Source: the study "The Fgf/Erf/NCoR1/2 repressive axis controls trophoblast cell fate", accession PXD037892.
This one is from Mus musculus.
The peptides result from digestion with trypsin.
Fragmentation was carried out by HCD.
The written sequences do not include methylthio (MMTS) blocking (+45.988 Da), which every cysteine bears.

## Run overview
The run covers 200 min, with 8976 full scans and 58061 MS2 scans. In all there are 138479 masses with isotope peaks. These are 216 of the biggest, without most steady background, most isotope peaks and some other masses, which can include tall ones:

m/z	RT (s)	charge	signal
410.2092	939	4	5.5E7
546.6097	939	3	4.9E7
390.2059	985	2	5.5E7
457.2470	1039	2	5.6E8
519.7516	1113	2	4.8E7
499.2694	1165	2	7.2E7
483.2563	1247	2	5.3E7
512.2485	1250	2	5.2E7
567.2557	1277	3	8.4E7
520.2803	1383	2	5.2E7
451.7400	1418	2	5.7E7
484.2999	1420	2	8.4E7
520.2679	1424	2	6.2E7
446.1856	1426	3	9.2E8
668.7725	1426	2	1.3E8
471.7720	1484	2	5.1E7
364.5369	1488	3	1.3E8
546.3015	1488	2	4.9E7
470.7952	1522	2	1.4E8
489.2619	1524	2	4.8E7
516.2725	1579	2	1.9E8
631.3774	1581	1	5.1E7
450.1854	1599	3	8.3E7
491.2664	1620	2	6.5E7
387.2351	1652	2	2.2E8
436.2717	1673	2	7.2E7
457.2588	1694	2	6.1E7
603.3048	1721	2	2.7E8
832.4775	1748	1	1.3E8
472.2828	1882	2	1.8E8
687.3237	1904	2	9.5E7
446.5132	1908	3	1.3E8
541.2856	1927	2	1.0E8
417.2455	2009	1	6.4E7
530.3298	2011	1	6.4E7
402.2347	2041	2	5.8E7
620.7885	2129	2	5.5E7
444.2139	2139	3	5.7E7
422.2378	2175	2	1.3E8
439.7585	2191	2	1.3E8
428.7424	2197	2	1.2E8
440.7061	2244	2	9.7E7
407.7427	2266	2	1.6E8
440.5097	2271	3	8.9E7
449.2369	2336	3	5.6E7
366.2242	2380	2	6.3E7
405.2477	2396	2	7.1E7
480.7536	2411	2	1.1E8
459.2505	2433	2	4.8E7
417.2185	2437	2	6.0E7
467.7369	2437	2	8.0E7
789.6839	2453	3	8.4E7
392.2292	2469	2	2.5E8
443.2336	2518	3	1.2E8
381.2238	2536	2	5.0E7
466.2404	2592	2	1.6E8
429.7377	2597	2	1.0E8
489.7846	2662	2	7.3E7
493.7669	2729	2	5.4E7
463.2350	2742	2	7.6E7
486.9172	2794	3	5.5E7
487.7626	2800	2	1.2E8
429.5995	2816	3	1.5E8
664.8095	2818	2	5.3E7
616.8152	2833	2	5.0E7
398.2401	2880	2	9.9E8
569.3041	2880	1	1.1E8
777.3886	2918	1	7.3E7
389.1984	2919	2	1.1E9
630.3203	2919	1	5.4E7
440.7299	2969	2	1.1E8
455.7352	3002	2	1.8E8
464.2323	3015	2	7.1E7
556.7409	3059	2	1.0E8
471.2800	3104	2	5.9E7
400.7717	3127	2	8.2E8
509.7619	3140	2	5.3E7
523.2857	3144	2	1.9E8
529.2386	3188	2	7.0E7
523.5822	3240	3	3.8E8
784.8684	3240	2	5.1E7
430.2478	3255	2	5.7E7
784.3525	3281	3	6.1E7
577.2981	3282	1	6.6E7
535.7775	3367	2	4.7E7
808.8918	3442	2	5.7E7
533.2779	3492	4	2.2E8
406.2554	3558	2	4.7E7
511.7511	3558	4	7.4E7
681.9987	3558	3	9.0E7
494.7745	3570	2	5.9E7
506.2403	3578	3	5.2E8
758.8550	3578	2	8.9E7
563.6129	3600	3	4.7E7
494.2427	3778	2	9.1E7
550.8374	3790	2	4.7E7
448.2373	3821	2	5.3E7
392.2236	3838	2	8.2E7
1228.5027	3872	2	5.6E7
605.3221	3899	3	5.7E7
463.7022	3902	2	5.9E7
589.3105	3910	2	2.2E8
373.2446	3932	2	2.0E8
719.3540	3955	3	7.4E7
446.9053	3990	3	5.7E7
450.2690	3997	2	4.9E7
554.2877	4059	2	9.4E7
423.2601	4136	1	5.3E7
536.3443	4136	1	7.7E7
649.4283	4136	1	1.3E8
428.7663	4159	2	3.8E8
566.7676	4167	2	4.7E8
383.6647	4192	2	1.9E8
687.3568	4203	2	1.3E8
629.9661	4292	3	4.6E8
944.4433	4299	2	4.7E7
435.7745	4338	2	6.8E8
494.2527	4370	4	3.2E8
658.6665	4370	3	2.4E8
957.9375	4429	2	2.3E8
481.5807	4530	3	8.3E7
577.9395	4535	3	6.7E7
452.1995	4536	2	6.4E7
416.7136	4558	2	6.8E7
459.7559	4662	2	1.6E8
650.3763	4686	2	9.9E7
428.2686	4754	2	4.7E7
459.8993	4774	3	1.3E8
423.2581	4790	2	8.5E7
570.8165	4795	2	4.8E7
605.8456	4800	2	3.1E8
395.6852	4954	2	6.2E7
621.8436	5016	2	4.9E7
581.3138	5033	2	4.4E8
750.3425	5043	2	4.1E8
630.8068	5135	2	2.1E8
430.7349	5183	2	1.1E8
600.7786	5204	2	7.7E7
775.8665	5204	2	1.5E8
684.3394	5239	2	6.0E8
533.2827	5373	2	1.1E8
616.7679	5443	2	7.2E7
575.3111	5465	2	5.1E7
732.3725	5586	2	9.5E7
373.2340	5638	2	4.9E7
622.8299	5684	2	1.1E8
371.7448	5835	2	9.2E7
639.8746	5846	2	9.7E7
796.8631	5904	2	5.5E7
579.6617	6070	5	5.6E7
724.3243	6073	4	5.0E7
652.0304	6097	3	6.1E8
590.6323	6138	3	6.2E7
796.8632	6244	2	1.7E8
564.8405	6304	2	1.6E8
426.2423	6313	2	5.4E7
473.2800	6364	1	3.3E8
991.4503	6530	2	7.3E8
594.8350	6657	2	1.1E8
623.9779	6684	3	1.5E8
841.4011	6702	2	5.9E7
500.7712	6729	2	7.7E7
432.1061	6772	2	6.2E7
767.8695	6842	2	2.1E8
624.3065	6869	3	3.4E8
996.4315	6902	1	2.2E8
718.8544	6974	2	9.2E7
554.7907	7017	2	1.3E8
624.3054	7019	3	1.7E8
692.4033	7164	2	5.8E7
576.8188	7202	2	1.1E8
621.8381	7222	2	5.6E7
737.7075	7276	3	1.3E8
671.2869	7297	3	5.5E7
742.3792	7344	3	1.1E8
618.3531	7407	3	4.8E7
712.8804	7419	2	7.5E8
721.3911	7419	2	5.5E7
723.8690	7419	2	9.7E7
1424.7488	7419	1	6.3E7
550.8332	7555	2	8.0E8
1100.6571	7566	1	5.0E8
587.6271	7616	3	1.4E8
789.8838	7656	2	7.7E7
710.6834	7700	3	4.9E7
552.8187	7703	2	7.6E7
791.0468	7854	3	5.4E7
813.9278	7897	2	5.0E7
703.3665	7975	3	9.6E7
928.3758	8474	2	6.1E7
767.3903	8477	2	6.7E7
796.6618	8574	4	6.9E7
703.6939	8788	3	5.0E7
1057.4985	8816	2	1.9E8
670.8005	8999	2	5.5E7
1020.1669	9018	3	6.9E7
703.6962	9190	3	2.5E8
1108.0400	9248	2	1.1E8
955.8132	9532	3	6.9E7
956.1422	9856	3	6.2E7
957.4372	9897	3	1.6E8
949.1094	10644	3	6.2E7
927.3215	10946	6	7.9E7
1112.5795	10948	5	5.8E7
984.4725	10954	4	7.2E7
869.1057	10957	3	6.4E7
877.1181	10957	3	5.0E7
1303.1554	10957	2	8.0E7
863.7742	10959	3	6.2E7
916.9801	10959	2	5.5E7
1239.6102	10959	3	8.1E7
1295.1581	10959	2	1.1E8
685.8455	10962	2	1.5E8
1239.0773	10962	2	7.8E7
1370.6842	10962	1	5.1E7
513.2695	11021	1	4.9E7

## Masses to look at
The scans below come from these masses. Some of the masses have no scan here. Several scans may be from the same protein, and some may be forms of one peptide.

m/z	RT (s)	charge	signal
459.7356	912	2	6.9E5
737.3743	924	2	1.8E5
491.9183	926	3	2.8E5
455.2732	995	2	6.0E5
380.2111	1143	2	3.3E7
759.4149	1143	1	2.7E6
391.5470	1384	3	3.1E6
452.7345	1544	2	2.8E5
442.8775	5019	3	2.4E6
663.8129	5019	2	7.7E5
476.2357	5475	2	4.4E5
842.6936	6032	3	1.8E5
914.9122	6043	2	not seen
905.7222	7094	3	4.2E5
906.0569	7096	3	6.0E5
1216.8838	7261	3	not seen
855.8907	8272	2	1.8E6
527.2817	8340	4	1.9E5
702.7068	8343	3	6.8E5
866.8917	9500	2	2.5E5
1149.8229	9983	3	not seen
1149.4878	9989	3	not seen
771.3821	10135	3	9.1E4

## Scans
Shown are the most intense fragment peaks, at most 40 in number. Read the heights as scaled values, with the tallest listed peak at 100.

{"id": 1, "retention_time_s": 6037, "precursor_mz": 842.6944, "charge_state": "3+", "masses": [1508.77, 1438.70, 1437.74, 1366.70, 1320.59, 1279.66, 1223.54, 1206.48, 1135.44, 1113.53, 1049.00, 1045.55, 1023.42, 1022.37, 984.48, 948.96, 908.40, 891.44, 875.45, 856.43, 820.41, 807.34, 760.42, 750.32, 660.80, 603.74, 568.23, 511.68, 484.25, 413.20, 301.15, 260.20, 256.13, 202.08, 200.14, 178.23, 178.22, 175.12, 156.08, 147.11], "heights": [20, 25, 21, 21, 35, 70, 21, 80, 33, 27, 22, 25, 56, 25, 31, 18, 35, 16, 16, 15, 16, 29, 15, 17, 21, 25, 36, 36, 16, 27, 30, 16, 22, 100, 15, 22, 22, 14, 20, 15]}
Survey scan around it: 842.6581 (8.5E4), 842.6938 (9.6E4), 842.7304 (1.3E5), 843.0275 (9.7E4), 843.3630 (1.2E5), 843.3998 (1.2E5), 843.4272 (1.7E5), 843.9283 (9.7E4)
Peptide candidates:
* DN(-17.03)GEFSHHDLAPSLDTGTTEEDR (0.35)
Marked peaks:
1206.48: b11
1023.42: y9
511.68: b9(2+)
568.23: b10(2+)
908.40: y8
1320.59: y12
1135.44: b10
807.34: y7
413.20: int PSLD
1022.37: b9
603.74: b11(2+)
256.13: int APS
660.80: y12(2+)
1223.54: y11
750.32: y6
175.12: y1

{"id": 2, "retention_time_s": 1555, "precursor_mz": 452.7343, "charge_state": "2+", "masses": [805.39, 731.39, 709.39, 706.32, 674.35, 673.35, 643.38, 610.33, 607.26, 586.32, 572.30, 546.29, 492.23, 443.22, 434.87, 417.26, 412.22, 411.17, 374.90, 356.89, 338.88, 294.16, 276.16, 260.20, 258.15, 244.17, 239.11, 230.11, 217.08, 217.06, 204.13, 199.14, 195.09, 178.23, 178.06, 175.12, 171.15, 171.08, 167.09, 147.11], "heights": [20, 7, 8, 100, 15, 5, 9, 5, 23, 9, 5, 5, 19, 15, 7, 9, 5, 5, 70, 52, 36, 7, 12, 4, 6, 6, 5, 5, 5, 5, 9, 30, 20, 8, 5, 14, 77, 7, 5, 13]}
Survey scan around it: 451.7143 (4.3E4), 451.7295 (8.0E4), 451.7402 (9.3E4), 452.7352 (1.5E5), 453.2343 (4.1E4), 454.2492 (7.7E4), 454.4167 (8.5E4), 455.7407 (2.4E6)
Peptide candidates:
* VVVDSEEK (0.99)
Marked peaks:
706.32: y6
171.15: a2
199.14: b2
607.26: y5
805.39: y7
492.23: y4
147.11: y1
276.16: y2
258.15: y2-H2O
217.08: int SE

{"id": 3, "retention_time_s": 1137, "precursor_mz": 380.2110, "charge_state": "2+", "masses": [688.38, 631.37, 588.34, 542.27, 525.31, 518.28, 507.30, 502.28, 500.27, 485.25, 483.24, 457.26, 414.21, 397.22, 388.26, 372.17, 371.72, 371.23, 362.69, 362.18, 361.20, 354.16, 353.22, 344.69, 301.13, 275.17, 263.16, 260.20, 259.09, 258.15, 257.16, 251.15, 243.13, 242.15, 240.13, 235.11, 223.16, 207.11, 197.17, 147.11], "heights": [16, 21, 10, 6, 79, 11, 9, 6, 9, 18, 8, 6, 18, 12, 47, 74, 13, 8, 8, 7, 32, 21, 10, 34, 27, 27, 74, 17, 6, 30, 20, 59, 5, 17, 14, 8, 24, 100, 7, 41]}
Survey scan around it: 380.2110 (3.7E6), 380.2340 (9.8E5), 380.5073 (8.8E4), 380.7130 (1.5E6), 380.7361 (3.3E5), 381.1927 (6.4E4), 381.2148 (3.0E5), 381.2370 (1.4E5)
Peptide candidates:
* AYHAGLK (0.98)
Marked peaks:
207.11: a2
525.31: y5
372.17: b3
263.16: y5(2+)
388.26: y4
147.11: y1
344.69: y6(2+)
301.13: int YH
354.16: b3-H2O
260.20: y2
242.15: int AGL
688.38: y6
235.11: b2
371.23: y4-NH3

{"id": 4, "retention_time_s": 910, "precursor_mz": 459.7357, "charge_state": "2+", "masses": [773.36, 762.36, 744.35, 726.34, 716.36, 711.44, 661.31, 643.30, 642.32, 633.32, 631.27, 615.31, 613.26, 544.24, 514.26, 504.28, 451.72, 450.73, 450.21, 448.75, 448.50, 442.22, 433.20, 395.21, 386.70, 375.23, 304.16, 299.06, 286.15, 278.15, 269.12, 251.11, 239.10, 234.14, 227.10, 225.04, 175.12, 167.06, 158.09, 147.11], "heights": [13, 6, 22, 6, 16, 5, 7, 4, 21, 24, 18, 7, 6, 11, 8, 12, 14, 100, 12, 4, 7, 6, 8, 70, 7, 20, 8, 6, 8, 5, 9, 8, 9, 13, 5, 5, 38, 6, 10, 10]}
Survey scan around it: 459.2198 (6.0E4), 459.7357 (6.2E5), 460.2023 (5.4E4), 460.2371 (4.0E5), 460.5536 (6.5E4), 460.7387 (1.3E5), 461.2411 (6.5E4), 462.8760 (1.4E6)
Peptide candidates:
* EREESLR (0.99)
Marked peaks:
450.73: precursor-H2O(2+)
395.21: y6(2+)
175.12: y1
633.32: y5
744.35: b6
375.23: y3
631.27: b5
716.36: a6
504.28: y4
544.24: b4
158.09: y1-NH3
269.12: b2-NH3
286.15: b2
386.70: y6-NH3(2+)
615.31: y5-H2O
613.26: b5-H2O
726.34: b6-H2O

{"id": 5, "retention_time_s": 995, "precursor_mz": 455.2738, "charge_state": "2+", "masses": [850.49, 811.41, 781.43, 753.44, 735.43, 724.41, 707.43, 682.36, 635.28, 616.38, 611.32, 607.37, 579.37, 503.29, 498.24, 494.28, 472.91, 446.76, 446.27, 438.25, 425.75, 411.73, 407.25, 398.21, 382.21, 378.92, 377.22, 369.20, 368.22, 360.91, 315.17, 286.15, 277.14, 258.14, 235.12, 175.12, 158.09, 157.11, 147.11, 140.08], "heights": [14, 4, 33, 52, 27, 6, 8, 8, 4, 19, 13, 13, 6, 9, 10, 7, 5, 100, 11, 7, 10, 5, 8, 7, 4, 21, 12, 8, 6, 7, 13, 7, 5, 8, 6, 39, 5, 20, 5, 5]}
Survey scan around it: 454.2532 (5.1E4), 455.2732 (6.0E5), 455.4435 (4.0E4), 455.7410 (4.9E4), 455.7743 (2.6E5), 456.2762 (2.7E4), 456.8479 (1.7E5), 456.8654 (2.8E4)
Peptide candidates:
* RHISIQR (0.99)
Marked peaks:
446.76: precursor-NH3(2+)
753.44: y6
175.12: y1
735.43: b6
157.11: y1-H2O
616.38: y5
607.37: b5
377.22: y6(2+)
446.27: precursor-H2O(2+)
503.29: y4
707.43: a6
407.25: b3
286.15: y2-NH3
494.28: b4
368.22: b6(2+)
579.37: a5
277.14: b2-NH3
158.09: y1-NH3
Probably mixed in: KGLLEHGR (2+, m/z 455.27): y3 369.20, y4 498.24, y5 611.32, y6 724.41, y7 781.43

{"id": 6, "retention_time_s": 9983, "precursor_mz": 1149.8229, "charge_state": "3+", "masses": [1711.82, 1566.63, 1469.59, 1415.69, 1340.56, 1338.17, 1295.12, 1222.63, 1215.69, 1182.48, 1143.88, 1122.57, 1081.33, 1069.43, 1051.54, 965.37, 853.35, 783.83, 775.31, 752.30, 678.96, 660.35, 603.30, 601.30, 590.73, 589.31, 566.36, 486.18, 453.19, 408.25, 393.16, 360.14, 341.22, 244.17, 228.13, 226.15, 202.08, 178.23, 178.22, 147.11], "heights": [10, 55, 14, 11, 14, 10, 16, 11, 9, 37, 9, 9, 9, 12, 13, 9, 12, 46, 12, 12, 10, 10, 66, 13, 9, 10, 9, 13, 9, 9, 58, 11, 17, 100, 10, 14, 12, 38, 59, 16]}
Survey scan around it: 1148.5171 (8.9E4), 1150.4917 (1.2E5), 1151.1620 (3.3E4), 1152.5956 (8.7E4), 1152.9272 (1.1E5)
Peptide candidates:
* LAFGTEGDVDSASSLNSDNPGTENSQTCPLCPK with an M+1 precursor (0.90)
Marked peaks:
244.17: y2
603.30: y5
393.16: y3
1566.63: y14
783.83: y14(2+)
1182.48: y10
147.11: y1
1469.59: y13
226.15: y2-H2O
601.30: b6-H2O
775.31: y14-NH3(2+)
853.35: y7
202.08: int NS
752.30: y6
360.14: int CPL
228.13: int LN

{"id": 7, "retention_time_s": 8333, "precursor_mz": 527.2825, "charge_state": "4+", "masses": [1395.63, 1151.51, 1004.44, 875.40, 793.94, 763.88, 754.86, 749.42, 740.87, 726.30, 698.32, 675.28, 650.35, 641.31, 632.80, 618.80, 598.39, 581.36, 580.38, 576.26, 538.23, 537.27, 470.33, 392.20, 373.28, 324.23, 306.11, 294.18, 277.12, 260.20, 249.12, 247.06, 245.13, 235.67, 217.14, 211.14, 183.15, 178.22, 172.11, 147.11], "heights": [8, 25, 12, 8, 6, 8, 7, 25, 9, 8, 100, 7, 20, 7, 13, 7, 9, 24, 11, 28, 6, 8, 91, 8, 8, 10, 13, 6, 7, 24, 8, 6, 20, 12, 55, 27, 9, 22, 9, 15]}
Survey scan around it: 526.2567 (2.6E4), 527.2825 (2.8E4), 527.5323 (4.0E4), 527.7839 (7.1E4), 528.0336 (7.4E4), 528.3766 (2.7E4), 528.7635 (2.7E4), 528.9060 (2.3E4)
Peptide candidates:
* MLFESIHHGLDDIQPLIK (0.90)
Marked peaks:
698.32: b12(2+)
470.33: y4
217.14: a2
211.14: int PL
581.36: y5-NH3
260.20: y2
245.13: b2
147.11: y1
235.67: y4(2+)
324.23: int PLI
598.39: y5
183.15: int PL-CO
249.12: int FE-CO
373.28: y3
1395.63: b12
392.20: b3
754.86: b13(2+)
277.12: int FE

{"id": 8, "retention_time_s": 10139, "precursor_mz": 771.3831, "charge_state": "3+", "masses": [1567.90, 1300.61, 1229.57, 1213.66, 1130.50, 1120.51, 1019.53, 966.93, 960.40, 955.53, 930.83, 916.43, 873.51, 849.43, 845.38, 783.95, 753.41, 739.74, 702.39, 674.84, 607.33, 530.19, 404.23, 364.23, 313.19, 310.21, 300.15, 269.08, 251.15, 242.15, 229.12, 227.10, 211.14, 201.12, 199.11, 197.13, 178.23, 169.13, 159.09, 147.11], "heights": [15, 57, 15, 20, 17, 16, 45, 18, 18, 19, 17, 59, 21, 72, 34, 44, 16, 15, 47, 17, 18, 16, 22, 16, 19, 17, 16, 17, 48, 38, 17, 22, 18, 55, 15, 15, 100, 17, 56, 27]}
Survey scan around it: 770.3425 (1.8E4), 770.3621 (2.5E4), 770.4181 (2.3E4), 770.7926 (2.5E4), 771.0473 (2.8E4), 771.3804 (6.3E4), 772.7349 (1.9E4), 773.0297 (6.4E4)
Peptide candidates:
* KPLECLDAFGATGIM(+15.99)GLQWAK with an M+1 precursor (0.90)
Marked peaks:
849.43: y7
916.43: b8
159.09: Imm-W
201.12: y2-NH3
702.39: y6
1019.53: y9
845.38: b7
147.11: y1
404.23: y3
955.53: y9-CH4SO
1120.51: b10
300.15: int LDA

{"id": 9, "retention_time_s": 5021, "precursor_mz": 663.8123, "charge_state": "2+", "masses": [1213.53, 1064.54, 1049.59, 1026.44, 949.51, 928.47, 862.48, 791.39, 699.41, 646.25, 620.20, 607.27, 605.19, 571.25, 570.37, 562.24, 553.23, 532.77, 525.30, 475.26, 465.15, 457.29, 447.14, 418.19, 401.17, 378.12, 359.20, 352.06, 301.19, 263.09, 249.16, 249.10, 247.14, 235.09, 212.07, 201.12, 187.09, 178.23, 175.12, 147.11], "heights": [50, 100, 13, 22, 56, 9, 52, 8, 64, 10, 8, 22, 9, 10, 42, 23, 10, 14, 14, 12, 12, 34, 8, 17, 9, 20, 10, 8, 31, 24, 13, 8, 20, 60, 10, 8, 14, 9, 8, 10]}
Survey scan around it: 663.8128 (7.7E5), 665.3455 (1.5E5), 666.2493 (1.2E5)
Peptide candidates:
* LCDSYEIRPGK (0.99)
Marked peaks:
1064.54: y9
699.41: y6
235.09: a2
949.51: y8
862.48: y7
1213.53: y10
570.37: y5
457.29: y4
301.19: y3
263.09: b2
1026.44: b8
607.27: y10(2+)
378.12: b3
532.77: y9(2+)
465.15: b4
475.26: y8(2+)
147.11: y1
352.06: int CDS
447.14: b4-H2O

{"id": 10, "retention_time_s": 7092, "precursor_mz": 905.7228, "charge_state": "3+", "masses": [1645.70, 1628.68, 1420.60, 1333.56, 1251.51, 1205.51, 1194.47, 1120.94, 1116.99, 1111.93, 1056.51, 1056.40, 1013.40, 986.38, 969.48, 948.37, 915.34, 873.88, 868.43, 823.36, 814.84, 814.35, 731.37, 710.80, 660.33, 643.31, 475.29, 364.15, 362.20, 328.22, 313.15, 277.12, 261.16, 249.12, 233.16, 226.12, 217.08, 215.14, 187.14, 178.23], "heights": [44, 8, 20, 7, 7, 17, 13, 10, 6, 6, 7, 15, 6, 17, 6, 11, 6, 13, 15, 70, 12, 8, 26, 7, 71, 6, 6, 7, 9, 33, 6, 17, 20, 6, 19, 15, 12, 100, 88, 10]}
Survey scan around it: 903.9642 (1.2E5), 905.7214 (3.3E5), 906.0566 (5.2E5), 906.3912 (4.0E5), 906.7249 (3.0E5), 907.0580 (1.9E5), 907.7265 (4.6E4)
Peptide candidates:
* TLIFESECTPQSQCSTHAPSNTNK (0.99)
Marked peaks:
215.14: b2
187.14: a2
660.33: y6
823.36: y15(2+)
1645.70: y15
328.22: b3
731.37: y7
1420.60: y13
261.16: y2
1205.51: y11
277.12: int FE
868.43: y8
226.12: int PQ
873.88: y16(2+)
1194.47: y21(2+)
814.84: y15-NH3(2+)
217.08: int ES
948.37: y17(2+)
1120.94: y20(2+)
362.20: y3
814.35: y15-H2O(2+)
1628.68: y15-NH3
710.80: y13(2+)
1333.56: y12
1056.51: y10
364.15: int FES
643.31: y6-NH3
969.48: y9
249.12: int FE-CO
475.29: b4
313.15: int PQS

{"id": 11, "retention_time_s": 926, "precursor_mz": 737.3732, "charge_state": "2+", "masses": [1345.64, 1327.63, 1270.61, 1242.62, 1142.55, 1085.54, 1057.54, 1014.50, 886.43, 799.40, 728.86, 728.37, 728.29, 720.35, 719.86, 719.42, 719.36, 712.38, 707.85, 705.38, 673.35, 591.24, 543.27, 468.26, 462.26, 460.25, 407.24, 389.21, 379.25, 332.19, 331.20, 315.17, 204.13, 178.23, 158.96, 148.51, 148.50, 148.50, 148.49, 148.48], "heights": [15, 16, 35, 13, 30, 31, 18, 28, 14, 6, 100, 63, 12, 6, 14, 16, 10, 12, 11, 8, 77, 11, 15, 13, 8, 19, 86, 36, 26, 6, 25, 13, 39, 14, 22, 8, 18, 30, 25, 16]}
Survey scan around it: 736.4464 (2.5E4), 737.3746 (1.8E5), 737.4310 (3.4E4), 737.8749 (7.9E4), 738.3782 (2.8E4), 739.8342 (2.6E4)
Peptide candidates:
* RPSVGSQSSQAGQGK (0.99)
Marked peaks:
728.86: precursor-NH3(2+)
728.37: precursor-H2O(2+)
204.13: y2
389.21: y4
1270.61: b13
1085.54: b11
1142.55: b12
1014.50: b10
460.25: y5
1057.54: a11
1327.63: b14
543.27: b11(2+)
886.43: b9
315.17: y3-NH3
1242.62: a13
712.38: b7
799.40: b8
332.19: y3

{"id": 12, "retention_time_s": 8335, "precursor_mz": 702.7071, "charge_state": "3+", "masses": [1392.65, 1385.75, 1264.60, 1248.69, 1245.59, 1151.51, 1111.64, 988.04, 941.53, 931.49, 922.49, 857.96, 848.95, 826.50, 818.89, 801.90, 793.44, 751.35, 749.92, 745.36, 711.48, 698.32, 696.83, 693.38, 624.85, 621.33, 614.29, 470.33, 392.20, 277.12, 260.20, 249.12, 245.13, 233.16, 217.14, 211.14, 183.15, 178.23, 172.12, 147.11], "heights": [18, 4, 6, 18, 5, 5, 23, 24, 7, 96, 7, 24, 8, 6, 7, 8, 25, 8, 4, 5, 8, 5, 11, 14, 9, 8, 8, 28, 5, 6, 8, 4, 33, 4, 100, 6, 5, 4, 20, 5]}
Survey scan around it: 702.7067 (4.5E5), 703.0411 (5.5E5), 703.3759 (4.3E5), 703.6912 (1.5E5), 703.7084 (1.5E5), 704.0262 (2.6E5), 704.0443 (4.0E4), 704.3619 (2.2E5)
The same neutral mass as scan 7, at another charge and at about the same time. Shared peaks include scan 7's b2, b3, b12(2+), y1, y2 and y4.
Peptide candidates:
* MLFESIHHGLDDIQPLIK (0.99)
Marked peaks:
217.14: a2
931.49: y16(2+)
245.13: b2
470.33: y4
793.44: y14(2+)
988.04: y17(2+)
857.96: y15(2+)
1111.64: y10
1248.69: y11
693.38: y12(2+)
624.85: y11(2+)
848.95: y15-H2O(2+)
260.20: y2
711.48: y6
621.33: y16(3+)
941.53: y8
922.49: y16-H2O(2+)
818.89: b14(2+)
211.14: int PL
826.50: y7
277.12: int FE
392.20: b3
147.11: y1
183.15: int PL-CO
698.32: b12(2+)
1385.75: y12
749.92: y13(2+)
249.12: int FE-CO

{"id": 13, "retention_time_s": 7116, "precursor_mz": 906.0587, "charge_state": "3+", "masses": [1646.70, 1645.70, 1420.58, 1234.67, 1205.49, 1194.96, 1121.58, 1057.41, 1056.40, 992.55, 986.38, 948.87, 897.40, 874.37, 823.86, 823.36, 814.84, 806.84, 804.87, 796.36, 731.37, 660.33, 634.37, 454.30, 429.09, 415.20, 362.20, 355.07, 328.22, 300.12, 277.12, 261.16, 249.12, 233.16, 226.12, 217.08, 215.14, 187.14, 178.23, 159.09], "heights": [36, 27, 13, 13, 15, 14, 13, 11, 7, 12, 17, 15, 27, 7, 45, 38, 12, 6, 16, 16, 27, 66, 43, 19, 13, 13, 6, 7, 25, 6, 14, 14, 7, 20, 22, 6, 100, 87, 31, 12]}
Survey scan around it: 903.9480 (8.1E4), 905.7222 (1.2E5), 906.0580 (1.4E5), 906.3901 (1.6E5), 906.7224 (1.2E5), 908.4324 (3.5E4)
Peptide candidates:
* TLIFESECTPQSQCSTHAPSNTNK with an M+1 precursor (0.85)
Marked peaks:
215.14: b2
187.14: a2
660.33: y6
823.86: y15(2+) iso1
823.36: y15(2+)
1646.70: y15 iso1
1645.70: y15
731.37: y7
328.22: b3
226.12: int PQ
261.16: y2
277.12: int FE
1420.58: y13
814.84: y15-NH3(2+)
249.12: int FE-CO
217.08: int ES
362.20: y3

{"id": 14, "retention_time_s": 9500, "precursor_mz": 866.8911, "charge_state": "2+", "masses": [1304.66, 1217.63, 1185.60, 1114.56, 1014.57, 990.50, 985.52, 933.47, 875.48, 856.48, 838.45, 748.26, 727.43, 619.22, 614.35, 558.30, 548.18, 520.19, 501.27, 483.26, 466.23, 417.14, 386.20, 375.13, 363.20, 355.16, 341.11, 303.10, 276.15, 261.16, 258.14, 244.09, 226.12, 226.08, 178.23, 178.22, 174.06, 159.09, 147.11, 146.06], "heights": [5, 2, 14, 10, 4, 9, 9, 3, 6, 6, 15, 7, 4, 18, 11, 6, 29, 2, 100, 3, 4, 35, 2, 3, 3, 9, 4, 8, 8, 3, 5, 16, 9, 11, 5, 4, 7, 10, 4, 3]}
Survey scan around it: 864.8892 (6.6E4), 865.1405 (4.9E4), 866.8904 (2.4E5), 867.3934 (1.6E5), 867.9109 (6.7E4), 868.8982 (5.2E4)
Peptide candidates:
* (+42.01)-MENMAEEELLPQEK (0.99)
Marked peaks:
501.27: y4
417.14: b3
548.18: b4
619.22: b5
1185.60: y10
614.35: y5
1114.56: y9
355.16: int PQE
985.52: y8
226.12: int PQ
276.15: y2
303.10: b2
174.06: b1
748.26: b6
856.48: y7
258.14: y2-H2O
727.43: y6
147.11: y1
375.13: int ENM
483.26: y4-H2O
146.06: a1
520.19: a4
386.20: y3-H2O
Probably mixed in: ENDASNIDGFLGPWAK (2+, m/z 867.41): b2 244.09, y5 558.30, y8 875.48, y9 990.50, y11 1217.63, y12 1304.66

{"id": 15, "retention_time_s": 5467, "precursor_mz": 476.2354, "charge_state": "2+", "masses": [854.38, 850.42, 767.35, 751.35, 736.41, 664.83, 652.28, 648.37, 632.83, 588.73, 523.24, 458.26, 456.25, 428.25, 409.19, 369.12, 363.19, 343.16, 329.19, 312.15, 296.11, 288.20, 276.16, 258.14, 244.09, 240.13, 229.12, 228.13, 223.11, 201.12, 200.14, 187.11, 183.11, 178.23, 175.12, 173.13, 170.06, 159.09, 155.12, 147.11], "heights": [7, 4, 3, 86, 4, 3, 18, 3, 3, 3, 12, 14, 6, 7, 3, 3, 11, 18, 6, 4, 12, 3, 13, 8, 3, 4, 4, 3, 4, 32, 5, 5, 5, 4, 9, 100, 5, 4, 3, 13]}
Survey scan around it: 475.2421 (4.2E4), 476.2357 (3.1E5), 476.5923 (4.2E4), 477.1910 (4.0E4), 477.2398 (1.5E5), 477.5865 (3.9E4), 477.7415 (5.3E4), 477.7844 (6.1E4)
Peptide candidates:
* TVVENICK (0.99)
Marked peaks:
173.13: a2
751.35: y6
201.12: b2
343.16: int VEN
652.28: y5
147.11: y1
523.24: y4
296.11: y2
456.25: int VENI
183.11: b2-H2O
200.14: int NI-CO
229.12: int VE
850.42: y7
228.13: int NI
409.19: y3
244.09: int EN

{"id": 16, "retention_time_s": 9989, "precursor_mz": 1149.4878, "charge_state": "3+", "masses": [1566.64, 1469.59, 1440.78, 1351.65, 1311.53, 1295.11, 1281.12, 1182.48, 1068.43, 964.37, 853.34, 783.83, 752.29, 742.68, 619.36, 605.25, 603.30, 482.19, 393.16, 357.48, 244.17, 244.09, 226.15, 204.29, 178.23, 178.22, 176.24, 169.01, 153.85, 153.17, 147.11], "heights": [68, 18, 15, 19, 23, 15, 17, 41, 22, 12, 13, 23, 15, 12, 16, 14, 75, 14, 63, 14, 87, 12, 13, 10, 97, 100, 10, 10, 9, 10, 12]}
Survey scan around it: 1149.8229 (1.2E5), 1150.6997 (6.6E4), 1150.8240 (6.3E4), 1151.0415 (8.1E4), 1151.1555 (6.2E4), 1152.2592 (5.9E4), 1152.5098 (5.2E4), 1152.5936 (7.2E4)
Peptide candidates:
* LAFGTEGDVDSASSLNSDNPGTENSQTCPLCPK (0.90)
Marked peaks:
244.17: y2
603.30: y5
1566.64: y14
393.16: y3
1182.48: y10
783.83: y14(2+)
1311.53: y11
1068.43: y9
1469.59: y13
752.29: y6
853.34: y7
226.15: y2-H2O
964.37: y8-NH3
147.11: y1
244.09: int EN

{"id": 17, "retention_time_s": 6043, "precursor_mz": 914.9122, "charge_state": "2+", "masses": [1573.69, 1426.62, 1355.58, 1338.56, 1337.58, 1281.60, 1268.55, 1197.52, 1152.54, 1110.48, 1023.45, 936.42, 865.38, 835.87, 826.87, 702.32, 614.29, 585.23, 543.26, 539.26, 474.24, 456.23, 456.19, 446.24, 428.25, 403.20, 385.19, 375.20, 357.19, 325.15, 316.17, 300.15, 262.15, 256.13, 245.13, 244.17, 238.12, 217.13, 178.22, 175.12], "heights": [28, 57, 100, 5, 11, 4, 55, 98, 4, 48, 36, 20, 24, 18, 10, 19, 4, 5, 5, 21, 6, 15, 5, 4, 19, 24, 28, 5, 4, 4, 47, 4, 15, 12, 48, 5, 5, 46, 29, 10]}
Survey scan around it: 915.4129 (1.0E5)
Peptide candidates:
* SAPFASASSSAYYGGYSR (0.99)
Marked peaks:
1355.58: y13
1197.52: y11
1426.62: y14
1268.55: y12
245.13: int PF
1110.48: y10
316.17: int APF
217.13: int PF-CO
1023.45: y9
385.19: b4-H2O
1573.69: y15
403.20: b4
865.38: y7
539.26: y5
936.42: y8
702.32: y6
835.87: y16(2+)
456.23: b5-H2O
262.15: y2
256.13: b3
1337.58: y13-H2O
175.12: y1
826.87: y16-H2O(2+)
474.24: b5
375.20: a4
238.12: b3-H2O
543.26: b6-H2O
1338.56: y13-NH3
446.24: a5
614.29: b7-H2O

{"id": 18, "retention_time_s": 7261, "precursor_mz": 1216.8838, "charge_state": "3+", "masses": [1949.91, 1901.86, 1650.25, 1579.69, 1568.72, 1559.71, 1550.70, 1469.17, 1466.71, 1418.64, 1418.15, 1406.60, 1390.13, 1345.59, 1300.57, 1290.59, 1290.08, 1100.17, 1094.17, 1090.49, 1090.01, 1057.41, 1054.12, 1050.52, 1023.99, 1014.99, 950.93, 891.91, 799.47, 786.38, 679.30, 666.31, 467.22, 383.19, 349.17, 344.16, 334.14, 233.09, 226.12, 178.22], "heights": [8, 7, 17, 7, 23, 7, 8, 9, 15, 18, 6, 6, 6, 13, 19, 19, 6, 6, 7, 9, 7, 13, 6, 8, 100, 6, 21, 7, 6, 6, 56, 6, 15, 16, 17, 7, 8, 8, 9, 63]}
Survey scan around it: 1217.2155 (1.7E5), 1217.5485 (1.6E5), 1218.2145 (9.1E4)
Peptide candidates:
* YSTPTYTGAQSEGQMPPAAEDTVTDRVEMSVSDK (0.60)
Marked peaks:
1023.99: y19(2+)
1418.64: b27-H2O(2+)
349.17: y3
1466.71: y13
1345.59: y25-NH3(2+)
334.14: b3-H2O
1949.91: y18
233.09: b2-H2O
1050.52: y9
344.16: int GAQS
1290.08: y24(2+)
666.31: y6
1014.99: y19-H2O(2+)
1418.15: y27(2+)

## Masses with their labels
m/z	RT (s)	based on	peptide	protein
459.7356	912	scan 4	EREESLR	Nkap
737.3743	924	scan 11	RPSVGSQSSQAGQGK	Phf8
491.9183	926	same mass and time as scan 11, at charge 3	RPSVGSQSSQAGQGK	Phf8
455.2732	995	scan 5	RHISIQR	Trmt1l
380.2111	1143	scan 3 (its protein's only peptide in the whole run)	AYHAGLK	Recql5 (rests on one peptide)
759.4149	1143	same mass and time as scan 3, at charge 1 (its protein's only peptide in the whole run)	AYHAGLK	Recql5 (rests on one peptide)
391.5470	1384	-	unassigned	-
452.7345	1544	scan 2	VVVDSEEK	Trmt1l
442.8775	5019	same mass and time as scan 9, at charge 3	LCDSYEIRPGK	Hnrnpr
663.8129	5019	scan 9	LCDSYEIRPGK	Hnrnpr
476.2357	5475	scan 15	TVVENICK	Nup107
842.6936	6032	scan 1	DN(-17.03)GEFSHHDLAPSLDTGTTEEDR (only a guess)	Nup107, if the peptide is right
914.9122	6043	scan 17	SAPFASASSSAYYGGYSR	Nkap
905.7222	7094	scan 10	TLIFESECTPQSQCSTHAPSNTNK	Trmt1l
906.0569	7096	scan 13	TLIFESECTPQSQCSTHAPSNTNK with an M+1 precursor	Trmt1l
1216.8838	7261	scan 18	YSTPTYTGAQSEGQMPPAAEDTVTDRVEMSVSDK (uncertain)	Trmt1l, if the peptide is right
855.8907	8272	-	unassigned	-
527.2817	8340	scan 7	MLFESIHHGLDDIQPLIK	Trmt1l
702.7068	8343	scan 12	MLFESIHHGLDDIQPLIK	Trmt1l
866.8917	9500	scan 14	(+42.01)-MENMAEEELLPQEK	Trmt1l
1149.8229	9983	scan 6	LAFGTEGDVDSASSLNSDNPGTENSQTCPLCPK with an M+1 precursor	Trmt1l
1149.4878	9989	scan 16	LAFGTEGDVDSASSLNSDNPGTENSQTCPLCPK	Trmt1l
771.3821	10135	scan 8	KPLECLDAFGATGIM(+15.99)GLQWAK with an M+1 precursor	Trmt1l

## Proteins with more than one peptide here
- Scans 2, 5, 6, 7, 8, 10, 12, 13, 14 and 16: 7 peptides of tRNA (guanine(27)-N(2))-dimethyltransferase (Trmt1l, A2RSY6). These scans cover residues 1-14, 77-83, 91-123, 272-292, 324-331 and 539-580 of its 728 residues. Scan 18 may belong here too.
- Scans 4 and 17: 2 peptides of NF-kappa-B-activating protein (Nkap, Q9D0F4). These scans cover residues 87-104 and 119-125 of its 415 residues.